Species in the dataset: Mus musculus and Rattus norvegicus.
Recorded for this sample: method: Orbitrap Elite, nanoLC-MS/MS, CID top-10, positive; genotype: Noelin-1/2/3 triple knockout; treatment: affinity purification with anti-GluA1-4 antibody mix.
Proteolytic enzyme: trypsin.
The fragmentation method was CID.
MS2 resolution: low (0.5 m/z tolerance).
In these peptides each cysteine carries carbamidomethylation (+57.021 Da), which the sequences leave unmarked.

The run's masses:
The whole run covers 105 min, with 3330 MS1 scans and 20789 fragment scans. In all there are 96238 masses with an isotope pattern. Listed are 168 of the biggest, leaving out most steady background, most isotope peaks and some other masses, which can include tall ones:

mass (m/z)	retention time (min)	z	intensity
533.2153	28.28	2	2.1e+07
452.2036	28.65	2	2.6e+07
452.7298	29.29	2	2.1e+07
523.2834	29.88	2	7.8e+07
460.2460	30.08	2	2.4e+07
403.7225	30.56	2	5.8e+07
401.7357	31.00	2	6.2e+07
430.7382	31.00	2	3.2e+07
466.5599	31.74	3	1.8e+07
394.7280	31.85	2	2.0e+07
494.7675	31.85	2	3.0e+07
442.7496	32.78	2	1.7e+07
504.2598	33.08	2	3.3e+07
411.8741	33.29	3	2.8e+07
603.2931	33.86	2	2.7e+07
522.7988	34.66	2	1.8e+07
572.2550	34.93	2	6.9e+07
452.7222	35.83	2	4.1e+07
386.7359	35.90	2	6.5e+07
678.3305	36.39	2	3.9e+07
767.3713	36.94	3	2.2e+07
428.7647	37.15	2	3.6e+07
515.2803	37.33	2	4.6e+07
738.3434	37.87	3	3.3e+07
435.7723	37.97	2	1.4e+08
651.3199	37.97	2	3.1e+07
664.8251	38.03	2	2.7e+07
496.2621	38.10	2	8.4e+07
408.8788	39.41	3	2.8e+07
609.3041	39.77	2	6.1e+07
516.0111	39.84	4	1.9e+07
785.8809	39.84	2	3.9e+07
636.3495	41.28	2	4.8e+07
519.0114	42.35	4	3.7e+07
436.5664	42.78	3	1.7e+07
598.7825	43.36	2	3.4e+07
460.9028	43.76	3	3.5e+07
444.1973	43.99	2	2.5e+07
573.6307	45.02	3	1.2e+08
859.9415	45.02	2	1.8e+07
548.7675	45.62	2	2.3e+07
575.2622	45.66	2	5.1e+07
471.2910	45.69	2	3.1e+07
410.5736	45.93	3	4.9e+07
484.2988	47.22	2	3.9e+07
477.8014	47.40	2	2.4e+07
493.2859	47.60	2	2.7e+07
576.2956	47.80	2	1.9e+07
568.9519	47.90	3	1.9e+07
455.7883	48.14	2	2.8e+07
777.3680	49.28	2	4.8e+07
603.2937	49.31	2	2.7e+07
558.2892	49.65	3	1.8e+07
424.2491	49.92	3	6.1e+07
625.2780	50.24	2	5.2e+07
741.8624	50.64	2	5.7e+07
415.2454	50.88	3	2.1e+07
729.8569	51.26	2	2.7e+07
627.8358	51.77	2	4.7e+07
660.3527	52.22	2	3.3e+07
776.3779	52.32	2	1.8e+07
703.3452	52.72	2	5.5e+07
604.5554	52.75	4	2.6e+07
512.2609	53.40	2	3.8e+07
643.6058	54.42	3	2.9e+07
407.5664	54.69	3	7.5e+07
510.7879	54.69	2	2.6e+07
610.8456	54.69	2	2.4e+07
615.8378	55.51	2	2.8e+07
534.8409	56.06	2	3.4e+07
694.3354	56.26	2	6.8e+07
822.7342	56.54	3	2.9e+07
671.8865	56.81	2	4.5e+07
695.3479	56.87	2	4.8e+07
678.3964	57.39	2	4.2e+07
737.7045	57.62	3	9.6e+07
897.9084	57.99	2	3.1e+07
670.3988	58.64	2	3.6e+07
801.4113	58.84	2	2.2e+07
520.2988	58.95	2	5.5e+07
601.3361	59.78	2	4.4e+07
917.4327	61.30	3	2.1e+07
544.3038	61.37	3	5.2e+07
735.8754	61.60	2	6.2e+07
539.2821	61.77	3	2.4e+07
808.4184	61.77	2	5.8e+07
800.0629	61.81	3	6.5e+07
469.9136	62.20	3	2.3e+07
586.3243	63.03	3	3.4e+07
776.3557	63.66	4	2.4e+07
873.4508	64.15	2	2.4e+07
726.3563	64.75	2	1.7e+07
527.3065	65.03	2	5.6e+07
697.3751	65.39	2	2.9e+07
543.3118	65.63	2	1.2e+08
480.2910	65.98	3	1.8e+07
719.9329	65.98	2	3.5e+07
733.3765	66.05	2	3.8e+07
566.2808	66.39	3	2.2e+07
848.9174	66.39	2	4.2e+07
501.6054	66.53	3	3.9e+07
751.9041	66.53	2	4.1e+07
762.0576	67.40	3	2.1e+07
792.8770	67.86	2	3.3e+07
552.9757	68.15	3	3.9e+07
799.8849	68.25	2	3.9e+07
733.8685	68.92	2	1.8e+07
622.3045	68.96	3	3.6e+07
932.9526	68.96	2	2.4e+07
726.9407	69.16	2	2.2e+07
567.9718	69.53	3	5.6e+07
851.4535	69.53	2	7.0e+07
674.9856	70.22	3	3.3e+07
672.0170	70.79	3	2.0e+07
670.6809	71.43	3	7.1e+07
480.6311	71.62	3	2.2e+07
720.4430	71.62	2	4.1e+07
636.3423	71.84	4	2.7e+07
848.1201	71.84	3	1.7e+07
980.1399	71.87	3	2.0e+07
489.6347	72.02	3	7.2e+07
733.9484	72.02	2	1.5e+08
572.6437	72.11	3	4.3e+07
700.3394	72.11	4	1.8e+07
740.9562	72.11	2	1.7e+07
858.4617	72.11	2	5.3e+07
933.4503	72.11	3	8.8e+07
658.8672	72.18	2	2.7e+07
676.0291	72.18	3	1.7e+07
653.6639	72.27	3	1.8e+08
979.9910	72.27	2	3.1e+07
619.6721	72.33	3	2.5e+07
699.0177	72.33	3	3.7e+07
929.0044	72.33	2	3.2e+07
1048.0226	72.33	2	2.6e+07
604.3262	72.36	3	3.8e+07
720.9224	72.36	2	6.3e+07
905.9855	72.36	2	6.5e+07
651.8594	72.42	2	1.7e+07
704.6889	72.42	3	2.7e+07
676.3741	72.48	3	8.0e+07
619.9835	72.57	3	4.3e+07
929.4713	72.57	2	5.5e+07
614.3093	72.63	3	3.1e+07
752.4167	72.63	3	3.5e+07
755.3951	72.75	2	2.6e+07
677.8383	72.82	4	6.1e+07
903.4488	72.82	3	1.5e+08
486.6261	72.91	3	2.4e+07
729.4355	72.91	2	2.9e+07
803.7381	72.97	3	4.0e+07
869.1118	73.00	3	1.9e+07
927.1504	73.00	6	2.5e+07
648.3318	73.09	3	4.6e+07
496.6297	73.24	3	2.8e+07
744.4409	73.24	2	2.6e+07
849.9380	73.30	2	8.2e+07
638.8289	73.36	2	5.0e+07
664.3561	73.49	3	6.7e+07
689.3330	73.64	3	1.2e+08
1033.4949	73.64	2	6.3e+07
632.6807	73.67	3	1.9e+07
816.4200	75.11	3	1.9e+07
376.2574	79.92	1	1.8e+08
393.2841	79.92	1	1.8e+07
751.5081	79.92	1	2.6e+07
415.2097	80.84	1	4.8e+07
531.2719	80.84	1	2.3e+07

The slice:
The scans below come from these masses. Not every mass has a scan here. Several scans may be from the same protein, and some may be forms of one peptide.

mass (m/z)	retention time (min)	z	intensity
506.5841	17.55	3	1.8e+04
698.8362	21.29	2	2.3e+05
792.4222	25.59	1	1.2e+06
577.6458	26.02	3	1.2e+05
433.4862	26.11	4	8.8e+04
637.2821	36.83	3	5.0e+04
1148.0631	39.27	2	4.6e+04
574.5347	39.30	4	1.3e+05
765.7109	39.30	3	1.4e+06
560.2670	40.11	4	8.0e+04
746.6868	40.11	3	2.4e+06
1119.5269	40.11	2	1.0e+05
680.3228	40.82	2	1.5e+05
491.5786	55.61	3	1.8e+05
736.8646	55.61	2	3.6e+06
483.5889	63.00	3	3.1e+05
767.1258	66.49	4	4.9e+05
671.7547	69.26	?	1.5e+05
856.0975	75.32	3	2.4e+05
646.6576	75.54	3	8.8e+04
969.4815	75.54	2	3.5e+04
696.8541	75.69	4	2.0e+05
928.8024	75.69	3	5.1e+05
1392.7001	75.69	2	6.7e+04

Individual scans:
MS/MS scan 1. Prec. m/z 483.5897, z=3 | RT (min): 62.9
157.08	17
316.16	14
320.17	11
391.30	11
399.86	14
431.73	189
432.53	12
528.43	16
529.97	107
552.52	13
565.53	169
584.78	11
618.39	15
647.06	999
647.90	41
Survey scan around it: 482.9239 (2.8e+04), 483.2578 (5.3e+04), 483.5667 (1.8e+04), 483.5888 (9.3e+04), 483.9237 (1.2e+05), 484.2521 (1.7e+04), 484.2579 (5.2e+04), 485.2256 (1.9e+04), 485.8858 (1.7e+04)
Fragment matches: no assignments
Candidate peptides: unassigned

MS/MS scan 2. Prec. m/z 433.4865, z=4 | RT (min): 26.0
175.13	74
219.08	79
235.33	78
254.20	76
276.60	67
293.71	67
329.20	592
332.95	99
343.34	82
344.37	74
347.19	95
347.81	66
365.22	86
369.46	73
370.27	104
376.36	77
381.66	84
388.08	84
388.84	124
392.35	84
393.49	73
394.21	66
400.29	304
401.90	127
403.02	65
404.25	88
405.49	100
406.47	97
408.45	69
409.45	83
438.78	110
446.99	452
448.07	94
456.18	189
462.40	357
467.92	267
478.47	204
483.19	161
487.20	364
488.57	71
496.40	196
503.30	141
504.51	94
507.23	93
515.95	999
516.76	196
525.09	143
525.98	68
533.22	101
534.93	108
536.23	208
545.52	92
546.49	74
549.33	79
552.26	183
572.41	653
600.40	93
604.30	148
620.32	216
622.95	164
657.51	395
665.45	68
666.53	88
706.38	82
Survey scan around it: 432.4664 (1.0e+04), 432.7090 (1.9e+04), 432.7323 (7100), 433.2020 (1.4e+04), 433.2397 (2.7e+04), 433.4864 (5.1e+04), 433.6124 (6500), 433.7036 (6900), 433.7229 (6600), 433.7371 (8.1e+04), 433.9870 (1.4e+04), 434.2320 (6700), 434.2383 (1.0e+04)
Fragment matches: 175.13 = y1 | 329.20 = y3 | 400.29 = y4 | 487.20 = y5 | 254.20 = b2 | 536.23 = b5 | 515.95 = b10²⁺ | 572.41 = b11²⁺ | 622.95 = b12²⁺ | 666.53 = b13²⁺ | 657.51 = b13-H2O²⁺
Candidate peptides: {"RPPGQKPGPDLTSAPGR": "99%"}
Source protein: Rabphilin-3A (Rph3a, P47708)

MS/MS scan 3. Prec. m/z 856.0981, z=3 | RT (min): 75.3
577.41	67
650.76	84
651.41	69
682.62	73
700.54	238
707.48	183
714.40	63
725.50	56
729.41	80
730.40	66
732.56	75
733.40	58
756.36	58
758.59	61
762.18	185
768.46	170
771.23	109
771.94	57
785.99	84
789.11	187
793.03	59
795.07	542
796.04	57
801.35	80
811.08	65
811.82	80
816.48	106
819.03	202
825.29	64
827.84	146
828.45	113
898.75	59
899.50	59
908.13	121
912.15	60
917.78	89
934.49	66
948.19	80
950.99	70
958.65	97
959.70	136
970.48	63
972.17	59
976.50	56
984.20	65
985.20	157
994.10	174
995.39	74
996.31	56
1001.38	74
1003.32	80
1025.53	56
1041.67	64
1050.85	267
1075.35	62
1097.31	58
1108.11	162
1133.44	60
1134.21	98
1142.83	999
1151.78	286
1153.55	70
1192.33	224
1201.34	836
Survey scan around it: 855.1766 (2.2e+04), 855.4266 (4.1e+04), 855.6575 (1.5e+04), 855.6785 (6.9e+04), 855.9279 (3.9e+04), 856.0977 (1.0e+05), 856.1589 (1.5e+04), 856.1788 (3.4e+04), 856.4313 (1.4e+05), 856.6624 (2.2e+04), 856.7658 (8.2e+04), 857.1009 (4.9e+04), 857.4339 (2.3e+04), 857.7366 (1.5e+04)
Fragment matches: 651.41 = y6 | 1025.53 = y9 | 700.54 = b7 | 577.41 = b11²⁺ | 650.76 = b12²⁺ | 707.48 = b13²⁺ | 771.23 = b14²⁺ | 827.84 = b15²⁺ | 908.13 = b16²⁺ | 958.65 = b17²⁺ | 994.10 = b18²⁺ | 1050.85 = b19²⁺ | 1108.11 = b20²⁺ | 1151.78 = b21²⁺ | 1201.34 = b22²⁺ | 819.03 = b15-H2O²⁺ | 985.20 = b18-H2O²⁺ | 1142.83 = b21-H2O²⁺ | 1192.33 = b22-H2O²⁺
Candidate peptides: {"KVNAEGTPEQVFLQLCTAIDSVF": "99%"}
Source protein: Adenylate kinase isoenzyme 5 (Ak5, Q920P5)

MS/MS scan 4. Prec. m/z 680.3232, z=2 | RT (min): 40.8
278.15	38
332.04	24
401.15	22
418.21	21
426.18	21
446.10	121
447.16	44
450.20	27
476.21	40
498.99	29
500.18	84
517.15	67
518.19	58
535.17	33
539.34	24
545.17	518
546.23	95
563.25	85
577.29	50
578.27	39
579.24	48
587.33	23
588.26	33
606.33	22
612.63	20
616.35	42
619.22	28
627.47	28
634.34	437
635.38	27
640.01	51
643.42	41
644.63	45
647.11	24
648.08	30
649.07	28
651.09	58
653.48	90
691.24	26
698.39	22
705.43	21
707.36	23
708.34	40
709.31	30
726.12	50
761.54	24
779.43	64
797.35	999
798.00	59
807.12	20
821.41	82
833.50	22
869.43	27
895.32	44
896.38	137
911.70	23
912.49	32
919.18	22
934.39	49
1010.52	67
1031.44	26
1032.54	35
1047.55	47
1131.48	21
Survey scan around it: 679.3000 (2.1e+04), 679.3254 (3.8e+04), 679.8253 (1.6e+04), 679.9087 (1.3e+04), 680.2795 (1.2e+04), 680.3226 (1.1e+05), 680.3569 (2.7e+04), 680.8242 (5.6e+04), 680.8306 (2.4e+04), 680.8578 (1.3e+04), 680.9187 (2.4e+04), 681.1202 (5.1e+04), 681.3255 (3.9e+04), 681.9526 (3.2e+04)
Fragment matches: 476.21 = y4 | 577.29 = y5 | 634.34 = y6 | 797.35 = y7 | 896.38 = y8 | 1010.52 = y9 | 563.25 = b5 | 616.35 = y6-H2O | 779.43 = y7-H2O | 332.04 = b3-H2O | 446.10 = b4-H2O | 545.17 = b5-H2O | 708.34 = b6-H2O | 535.17 = a5 | 635.38 = y6 iso1
Candidate peptides: {"EGYNVYGTESIK": "99%"}
Source protein: Isoform 3 of Glutamate receptor 4 (Gria4, P19493-3, Rattus norvegicus)

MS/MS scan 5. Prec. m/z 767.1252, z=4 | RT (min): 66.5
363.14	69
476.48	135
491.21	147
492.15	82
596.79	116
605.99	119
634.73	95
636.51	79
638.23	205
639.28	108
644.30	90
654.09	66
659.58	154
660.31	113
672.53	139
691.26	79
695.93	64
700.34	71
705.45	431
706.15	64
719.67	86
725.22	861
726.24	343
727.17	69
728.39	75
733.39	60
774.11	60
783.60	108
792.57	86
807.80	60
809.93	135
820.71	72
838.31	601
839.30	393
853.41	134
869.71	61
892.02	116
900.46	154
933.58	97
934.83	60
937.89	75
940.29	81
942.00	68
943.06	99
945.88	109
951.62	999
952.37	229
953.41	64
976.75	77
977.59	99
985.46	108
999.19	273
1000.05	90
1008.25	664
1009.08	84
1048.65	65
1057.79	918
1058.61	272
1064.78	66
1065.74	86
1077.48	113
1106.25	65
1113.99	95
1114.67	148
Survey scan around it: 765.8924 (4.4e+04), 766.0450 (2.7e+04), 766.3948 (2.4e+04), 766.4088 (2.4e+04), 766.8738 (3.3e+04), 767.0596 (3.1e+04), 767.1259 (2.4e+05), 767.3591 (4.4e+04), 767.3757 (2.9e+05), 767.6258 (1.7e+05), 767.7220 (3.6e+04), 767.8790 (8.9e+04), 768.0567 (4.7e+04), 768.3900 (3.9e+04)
Fragment matches: 638.23 = y5 | 725.22 = y6 | 363.14 = y6²⁺ | 838.31 = y7 | 691.26 = b6 | 792.57 = b14²⁺ | 900.46 = b16²⁺ | 1008.25 = b18²⁺ | 1057.79 = b19²⁺ | 1113.99 = b20²⁺ | 783.60 = b14-H2O²⁺ | 942.00 = b17-H2O²⁺ | 999.19 = b18-H2O²⁺ | 1048.65 = b19-H2O²⁺ | 491.21 = y4 or b4 | 639.28 = y5 iso1 | 726.24 = y6 iso1 | 839.30 = y7 iso1
Candidate peptides: {"VLYDAEISQIHQSVTDTNVILSM(ox)DNSR picked at isotope +1": "90%"}
Source protein: Keratin, type II cytoskeletal 2 epidermal (KRT2, P35908, Homo sapiens) (or a close relative), a common contaminant

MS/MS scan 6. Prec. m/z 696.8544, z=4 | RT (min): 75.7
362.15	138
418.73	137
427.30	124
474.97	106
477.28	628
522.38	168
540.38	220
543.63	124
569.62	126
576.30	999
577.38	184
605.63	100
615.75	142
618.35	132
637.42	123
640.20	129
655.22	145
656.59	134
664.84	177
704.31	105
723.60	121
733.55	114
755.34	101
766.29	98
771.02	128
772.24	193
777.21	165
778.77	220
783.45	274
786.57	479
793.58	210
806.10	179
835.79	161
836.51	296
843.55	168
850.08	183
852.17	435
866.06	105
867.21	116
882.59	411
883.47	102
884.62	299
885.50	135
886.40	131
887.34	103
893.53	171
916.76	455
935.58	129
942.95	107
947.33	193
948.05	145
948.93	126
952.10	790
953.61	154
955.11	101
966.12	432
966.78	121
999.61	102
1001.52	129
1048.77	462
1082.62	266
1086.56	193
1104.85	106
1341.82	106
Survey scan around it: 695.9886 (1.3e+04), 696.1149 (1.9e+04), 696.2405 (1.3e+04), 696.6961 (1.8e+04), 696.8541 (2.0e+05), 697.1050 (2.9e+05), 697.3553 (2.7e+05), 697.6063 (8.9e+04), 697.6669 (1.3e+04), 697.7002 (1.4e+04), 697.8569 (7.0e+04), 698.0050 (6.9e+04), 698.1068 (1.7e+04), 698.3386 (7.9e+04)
Fragment matches: 362.15 = y4 | 477.28 = y5 | 576.30 = y6 | 836.51 = y8 | 418.73 = y8²⁺ | 999.61 = y9 | 1086.56 = y10 | 664.84 = y12²⁺ | 786.57 = y14²⁺ | 852.17 = y15²⁺ | 916.76 = y16²⁺ | 952.10 = y17²⁺ | 1001.52 = y18²⁺ | 427.30 = b4 | 540.38 = b5 | 783.45 = b7 | 882.59 = b8 | 953.61 = b9 | 1082.62 = b10 | 1341.82 = b12 | 793.58 = b14²⁺ | 850.08 = b15²⁺ | 893.53 = b16²⁺ | 1048.77 = b18²⁺ | 522.38 = b5-H2O | 637.42 = b6-H2O | 935.58 = b9-H2O | 884.62 = b16-H2O²⁺ | 966.12 = b17-H2O²⁺ | 577.38 = y6 iso1 | 883.47 = b8 iso1
Candidate peptides: {"LSILLDQVAEMQDELSYFLVDSAGK": "99%"}
Source protein: Phosphatidylinositol-3-phosphatase SAC1 (Sacm1l, Q9EP69)

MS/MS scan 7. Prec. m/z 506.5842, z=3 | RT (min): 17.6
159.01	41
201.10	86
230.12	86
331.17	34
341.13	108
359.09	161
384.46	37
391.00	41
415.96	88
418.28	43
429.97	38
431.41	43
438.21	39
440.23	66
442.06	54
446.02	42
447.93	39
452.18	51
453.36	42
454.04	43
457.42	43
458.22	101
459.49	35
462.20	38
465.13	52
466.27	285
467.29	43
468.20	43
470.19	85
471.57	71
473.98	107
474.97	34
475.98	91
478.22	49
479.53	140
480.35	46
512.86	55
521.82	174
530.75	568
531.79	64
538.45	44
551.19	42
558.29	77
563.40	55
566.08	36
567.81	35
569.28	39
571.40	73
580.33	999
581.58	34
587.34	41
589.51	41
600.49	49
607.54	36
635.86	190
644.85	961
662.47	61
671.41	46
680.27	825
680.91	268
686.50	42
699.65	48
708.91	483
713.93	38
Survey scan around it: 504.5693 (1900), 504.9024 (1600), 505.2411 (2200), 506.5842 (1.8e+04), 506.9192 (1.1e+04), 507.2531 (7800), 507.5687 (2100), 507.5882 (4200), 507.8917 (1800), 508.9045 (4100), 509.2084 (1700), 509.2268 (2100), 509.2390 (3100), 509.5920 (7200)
Fragment matches: 558.29 = y5 | 415.96 = y8²⁺ | 466.27 = y9²⁺ | 530.75 = y10²⁺ | 644.85 = y12²⁺ | 680.27 = y13²⁺ | 708.91 = y14²⁺ | 159.01 = b2 | 230.12 = b3 | 458.22 = b5 | 470.19 = y4-NH3 | 521.82 = y10-H2O²⁺ | 635.86 = y12-H2O²⁺ | 440.23 = b5-H2O | 341.13 = b4-H2O or y3-H2O | 359.09 = b4 or y3 | 580.33 = y11²⁺ or b12²⁺
Candidate peptides: {"TGAEVETGSQAKPDK": "99%"}
Source protein: G-protein coupled receptor-associated sorting protein 2 (Gprasp2, Q8BUY8)

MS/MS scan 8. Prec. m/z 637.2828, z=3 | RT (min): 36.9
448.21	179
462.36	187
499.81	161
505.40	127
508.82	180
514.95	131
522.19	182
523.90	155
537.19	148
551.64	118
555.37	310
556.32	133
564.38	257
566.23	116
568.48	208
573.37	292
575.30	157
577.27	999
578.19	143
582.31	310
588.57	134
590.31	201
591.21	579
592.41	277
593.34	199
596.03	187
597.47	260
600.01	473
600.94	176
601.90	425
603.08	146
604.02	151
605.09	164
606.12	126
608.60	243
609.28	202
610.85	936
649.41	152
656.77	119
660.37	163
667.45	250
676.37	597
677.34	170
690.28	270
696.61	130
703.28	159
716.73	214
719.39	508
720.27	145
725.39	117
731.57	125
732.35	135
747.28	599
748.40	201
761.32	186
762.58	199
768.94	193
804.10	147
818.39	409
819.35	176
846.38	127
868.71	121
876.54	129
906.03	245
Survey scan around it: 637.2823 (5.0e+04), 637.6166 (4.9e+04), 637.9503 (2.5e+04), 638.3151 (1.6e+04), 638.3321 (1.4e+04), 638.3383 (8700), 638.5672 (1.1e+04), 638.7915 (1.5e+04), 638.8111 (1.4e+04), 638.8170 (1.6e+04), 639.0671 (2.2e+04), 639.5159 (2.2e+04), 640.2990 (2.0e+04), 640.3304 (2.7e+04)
Fragment matches: no assignments
Candidate peptides: none found

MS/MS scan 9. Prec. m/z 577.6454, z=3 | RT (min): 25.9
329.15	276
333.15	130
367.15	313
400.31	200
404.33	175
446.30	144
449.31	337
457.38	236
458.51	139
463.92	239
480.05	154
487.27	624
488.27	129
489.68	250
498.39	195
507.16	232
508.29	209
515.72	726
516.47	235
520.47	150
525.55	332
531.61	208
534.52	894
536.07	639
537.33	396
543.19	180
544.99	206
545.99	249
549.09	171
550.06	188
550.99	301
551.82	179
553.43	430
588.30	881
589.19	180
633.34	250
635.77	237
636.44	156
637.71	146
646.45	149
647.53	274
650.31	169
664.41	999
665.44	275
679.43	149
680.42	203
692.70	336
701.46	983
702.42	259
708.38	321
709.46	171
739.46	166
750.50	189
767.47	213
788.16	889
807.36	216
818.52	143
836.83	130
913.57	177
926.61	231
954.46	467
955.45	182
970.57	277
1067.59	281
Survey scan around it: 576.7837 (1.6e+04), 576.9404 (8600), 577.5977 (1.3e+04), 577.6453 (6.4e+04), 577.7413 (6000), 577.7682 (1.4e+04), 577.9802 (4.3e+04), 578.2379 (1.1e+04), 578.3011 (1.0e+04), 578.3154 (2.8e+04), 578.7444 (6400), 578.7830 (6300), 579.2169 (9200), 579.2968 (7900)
Same neutral mass as scan 2, in a different charge state and at about the same time. The peaks in common include scan 2's b10²⁺, y3, y4 and y5.
Fragment matches: 329.15 = y3 | 400.31 = y4 | 487.27 = y5 | 588.30 = y6 | 701.46 = y7 | 913.57 = y9 | 457.38 = y9²⁺ | 970.57 = y10 | 1067.59 = y11 | 534.52 = y11²⁺ | 739.46 = y15²⁺ | 788.16 = y16²⁺ | 664.41 = b6 | 818.52 = b8 | 515.72 = b10²⁺ | 750.50 = b15²⁺ | 636.44 = a6 | 488.27 = y5 iso1 | 589.19 = y6 iso1 | 665.44 = b6 iso1 | 702.42 = y7 iso1
Candidate peptides: {"RPPGQKPGPDLTSAPGR": "99%"}
Source protein: Rabphilin-3A (Rph3a, P47708)

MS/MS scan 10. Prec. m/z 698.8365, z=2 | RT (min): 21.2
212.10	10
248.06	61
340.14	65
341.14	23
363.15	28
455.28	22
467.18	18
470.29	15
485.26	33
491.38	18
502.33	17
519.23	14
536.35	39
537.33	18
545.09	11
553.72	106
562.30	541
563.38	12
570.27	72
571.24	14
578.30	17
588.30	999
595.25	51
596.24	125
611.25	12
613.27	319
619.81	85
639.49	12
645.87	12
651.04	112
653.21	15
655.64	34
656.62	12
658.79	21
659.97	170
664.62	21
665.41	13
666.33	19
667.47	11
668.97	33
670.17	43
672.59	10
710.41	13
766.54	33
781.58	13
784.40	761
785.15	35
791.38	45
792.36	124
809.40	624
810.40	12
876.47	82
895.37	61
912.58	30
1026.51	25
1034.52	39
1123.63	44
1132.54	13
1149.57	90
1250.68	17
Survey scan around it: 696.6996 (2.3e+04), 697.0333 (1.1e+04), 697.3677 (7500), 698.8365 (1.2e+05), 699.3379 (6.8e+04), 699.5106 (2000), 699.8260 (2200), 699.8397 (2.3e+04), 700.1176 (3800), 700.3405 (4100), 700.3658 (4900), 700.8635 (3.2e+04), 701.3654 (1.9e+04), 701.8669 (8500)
Fragment matches: 248.06 = y2 | 363.15 = y3 | 588.30 = y5 | 784.40 = y7 | 912.58 = y8 | 1026.51 = y9 | 1123.63 = y10 | 562.30 = y10²⁺ | 619.81 = y11²⁺ | 485.26 = b5 | 613.27 = b6 | 809.40 = b8 | 1034.52 = b10 | 1149.57 = b11 | 570.27 = y5-H2O | 766.54 = y7-H2O | 895.37 = y8-NH3 | 595.25 = b6-H2O | 596.24 = b6-NH3 | 791.38 = b8-H2O | 792.36 = b8-NH3 | 553.72 = y10-H2O²⁺ or y10-NH3²⁺ | 810.40 = b8 iso1
Candidate peptides: {"TGDPNQPVPQDTK": "99%"}
Source protein: Neuroligin-2 (Nlgn2, Q69ZK9) (or a close relative)

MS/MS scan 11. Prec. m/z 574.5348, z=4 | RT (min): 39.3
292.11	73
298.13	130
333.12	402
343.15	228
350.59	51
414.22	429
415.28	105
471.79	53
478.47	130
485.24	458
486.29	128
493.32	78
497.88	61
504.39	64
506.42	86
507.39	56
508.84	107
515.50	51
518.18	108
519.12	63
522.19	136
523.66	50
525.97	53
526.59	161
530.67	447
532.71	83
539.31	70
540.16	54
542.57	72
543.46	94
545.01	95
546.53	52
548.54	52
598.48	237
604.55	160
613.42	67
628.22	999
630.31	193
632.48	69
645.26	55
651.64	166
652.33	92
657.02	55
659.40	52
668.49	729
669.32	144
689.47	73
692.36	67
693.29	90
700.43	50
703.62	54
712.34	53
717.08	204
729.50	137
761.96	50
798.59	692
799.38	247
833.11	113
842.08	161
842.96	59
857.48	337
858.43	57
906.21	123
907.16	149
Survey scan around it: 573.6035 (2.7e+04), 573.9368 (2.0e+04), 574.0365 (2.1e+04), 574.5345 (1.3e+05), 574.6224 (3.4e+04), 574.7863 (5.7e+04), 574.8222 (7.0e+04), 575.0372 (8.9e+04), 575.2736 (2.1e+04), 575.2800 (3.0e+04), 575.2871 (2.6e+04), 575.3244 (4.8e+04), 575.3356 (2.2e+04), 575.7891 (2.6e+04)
Fragment matches: 343.15 = y3 | 414.22 = y4 | 485.24 = y5 | 613.42 = y6 | 700.43 = y7 | 668.49 = b15²⁺ | 717.08 = b16²⁺ | 798.59 = b17²⁺ | 842.08 = b18²⁺ | 906.21 = b19²⁺ | 415.28 = y4 iso1 | 486.29 = y5 iso1
Candidate peptides: {"TGPAGGFQAAPHTAAPYSQAAPAR": "90%"}
Source protein: Rabphilin-3A (Rph3a, P47708)

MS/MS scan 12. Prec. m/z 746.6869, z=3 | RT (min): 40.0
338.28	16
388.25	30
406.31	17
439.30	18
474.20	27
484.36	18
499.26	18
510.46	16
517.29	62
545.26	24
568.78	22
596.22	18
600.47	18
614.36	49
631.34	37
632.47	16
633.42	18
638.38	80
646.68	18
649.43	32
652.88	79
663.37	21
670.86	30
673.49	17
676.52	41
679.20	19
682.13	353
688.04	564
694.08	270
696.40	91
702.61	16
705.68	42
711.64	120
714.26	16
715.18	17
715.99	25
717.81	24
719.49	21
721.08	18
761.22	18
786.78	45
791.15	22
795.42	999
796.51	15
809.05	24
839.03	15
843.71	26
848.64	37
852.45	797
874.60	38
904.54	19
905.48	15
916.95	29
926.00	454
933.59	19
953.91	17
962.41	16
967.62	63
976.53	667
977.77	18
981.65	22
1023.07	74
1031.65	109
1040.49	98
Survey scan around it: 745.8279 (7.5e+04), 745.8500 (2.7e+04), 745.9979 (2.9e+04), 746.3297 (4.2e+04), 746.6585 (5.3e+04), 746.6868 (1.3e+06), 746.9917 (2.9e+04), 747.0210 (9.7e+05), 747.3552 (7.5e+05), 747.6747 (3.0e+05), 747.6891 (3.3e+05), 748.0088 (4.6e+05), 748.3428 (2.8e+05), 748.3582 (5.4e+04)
Fragment matches: 874.60 = y7 | 545.26 = y9²⁺ | 652.88 = y11²⁺ | 696.40 = y12²⁺ | 795.42 = y14²⁺ | 852.45 = y15²⁺ | 926.00 = y16²⁺ | 976.53 = y17²⁺ | 1040.49 = y18²⁺ | 694.08 = y18³⁺ | 388.25 = b4 | 649.43 = b6 | 1031.65 = y18-H2O²⁺ | 711.64 = y19-H2O³⁺ | 517.29 = b5-H2O | 631.34 = b6-H2O | 632.47 = b6-H2O iso1
Candidate peptides: {"SAQTFNPTSSQNTHNLATYR": "99%"}
Source protein: Isoform 3 of Glutamate receptor 4 (Gria4, P19493-3, Rattus norvegicus)

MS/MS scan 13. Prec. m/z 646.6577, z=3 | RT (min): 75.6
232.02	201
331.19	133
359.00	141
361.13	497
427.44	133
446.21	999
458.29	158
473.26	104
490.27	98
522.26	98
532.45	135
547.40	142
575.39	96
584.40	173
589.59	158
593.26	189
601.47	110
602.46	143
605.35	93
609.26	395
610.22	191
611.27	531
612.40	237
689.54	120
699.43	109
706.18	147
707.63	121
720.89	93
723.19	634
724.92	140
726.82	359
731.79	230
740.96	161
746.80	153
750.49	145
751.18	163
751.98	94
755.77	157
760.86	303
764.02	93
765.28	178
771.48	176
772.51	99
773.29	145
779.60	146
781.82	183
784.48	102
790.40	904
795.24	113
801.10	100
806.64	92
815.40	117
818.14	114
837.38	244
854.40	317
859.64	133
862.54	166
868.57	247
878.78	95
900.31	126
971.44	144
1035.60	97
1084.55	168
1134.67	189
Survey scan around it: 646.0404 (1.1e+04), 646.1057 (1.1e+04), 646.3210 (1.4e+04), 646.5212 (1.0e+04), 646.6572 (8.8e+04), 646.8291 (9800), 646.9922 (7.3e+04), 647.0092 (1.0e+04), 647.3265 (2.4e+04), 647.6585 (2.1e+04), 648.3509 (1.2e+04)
Fragment matches: 446.21 = y4 | 609.26 = y5 | 723.19 = y6 | 854.40 = y7 | 584.40 = y10²⁺ | 740.96 = y13²⁺ | 790.40 = y14²⁺ | 868.57 = y16²⁺ | 458.29 = b5 | 771.48 = b8 | 971.44 = b10 | 1084.55 = b11 | 746.80 = b14²⁺ | 232.02 = a3 | 610.22 = y5 iso1 | 772.51 = b8 iso1
Candidate peptides: {"DSGVVSLIEALMNYPSSR": "99%"}
Source protein: G-protein coupled receptor-associated sorting protein 2 (Gprasp2, Q8BUY8)

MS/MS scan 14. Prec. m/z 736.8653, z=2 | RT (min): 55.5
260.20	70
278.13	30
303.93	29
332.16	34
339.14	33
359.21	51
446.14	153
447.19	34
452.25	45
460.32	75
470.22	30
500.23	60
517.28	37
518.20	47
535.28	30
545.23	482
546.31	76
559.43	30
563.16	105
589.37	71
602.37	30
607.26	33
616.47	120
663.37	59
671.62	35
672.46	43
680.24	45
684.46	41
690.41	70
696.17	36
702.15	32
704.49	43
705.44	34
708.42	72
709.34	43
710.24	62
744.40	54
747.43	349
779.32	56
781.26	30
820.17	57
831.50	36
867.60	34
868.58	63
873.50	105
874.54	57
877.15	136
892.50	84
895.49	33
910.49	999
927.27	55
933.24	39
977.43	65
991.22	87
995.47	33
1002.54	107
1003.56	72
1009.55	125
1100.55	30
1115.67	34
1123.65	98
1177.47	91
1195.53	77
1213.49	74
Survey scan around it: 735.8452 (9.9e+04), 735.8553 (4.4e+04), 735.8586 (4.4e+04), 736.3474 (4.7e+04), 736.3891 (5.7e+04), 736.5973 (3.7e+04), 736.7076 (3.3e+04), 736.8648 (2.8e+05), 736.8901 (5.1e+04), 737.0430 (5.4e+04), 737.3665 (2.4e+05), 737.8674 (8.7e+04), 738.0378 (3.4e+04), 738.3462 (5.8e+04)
Compared with scan 4, this peptide measures about 113.08 Da heavier. The peaks in common include scan 4's b5. Moved by the same mass: scan 4's y4 to 589.37 (y5 here), y5 to 690.41 (y6 here), y6 to 747.43 (y7 here), y7 to 910.49 (y8 here), y8 to 1009.55 (y9 here).
Fragment matches: 260.20 = y2 | 460.32 = y4 | 589.37 = y5 | 690.41 = y6 | 747.43 = y7 | 910.49 = y8 | 1009.55 = y9 | 1123.65 = y10 | 563.16 = b5 | 1100.55 = b10 | 1213.49 = b11 | 892.50 = y8-H2O | 332.16 = b3-H2O | 446.14 = b4-H2O | 545.23 = b5-H2O | 995.47 = b9-H2O | 1195.53 = b11-H2O | 535.28 = a5
Candidate peptides: {"EGYNVYGTESIKI": "99%"}
Source protein: Isoform 3 of Glutamate receptor 4 (Gria4, P19493-3, Rattus norvegicus)

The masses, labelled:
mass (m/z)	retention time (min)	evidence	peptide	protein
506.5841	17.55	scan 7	TGAEVETGSQAKPDK	Gprasp2
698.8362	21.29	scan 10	TGDPNQPVPQDTK	Nlgn2 (or a close relative)
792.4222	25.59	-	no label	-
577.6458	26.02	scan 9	RPPGQKPGPDLTSAPGR	Rph3a
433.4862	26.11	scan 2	RPPGQKPGPDLTSAPGR	Rph3a
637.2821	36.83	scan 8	no label	-
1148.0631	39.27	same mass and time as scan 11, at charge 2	TGPAGGFQAAPHTAAPYSQAAPAR	Rph3a
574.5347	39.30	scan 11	TGPAGGFQAAPHTAAPYSQAAPAR	Rph3a
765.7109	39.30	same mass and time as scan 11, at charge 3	TGPAGGFQAAPHTAAPYSQAAPAR	Rph3a
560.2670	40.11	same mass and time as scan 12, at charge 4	SAQTFNPTSSQNTHNLATYR	Gria4
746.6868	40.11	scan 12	SAQTFNPTSSQNTHNLATYR	Gria4
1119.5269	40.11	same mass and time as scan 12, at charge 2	SAQTFNPTSSQNTHNLATYR	Gria4
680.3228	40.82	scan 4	EGYNVYGTESIK	Gria4
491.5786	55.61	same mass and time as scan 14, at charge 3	EGYNVYGTESIKI	Gria4
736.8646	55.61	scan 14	EGYNVYGTESIKI	Gria4
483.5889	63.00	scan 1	no label	-
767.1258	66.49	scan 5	VLYDAEISQIHQSVTDTNVILSM(ox)DNSR picked at isotope +1	KRT2 of Homo sapiens (or a close relative), a contaminant
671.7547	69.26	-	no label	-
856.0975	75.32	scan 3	KVNAEGTPEQVFLQLCTAIDSVF	Ak5
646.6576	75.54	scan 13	DSGVVSLIEALMNYPSSR	Gprasp2
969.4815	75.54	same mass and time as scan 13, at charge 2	DSGVVSLIEALMNYPSSR	Gprasp2
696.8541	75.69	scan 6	LSILLDQVAEMQDELSYFLVDSAGK	Sacm1l
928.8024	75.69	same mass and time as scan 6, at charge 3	LSILLDQVAEMQDELSYFLVDSAGK	Sacm1l
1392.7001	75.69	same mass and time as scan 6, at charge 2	LSILLDQVAEMQDELSYFLVDSAGK	Sacm1l

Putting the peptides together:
- Scans 2, 9 and 11: 2 peptides of Rabphilin-3A (Rph3a, P47708). These scans cover residues 207-223 and 334-357 of its 681 residues.
- Scans 4, 12 and 14: 3 peptides of Isoform 3 of Glutamate receptor 4 (Gria4, P19493-3, Rattus norvegicus). These scans cover residues 852-884 of its 884 residues.
- Scans 7 and 13: 2 peptides of G-protein coupled receptor-associated sorting protein 2 (Gprasp2, Q8BUY8). These scans cover residues 2-16 and 626-643 of its 826 residues.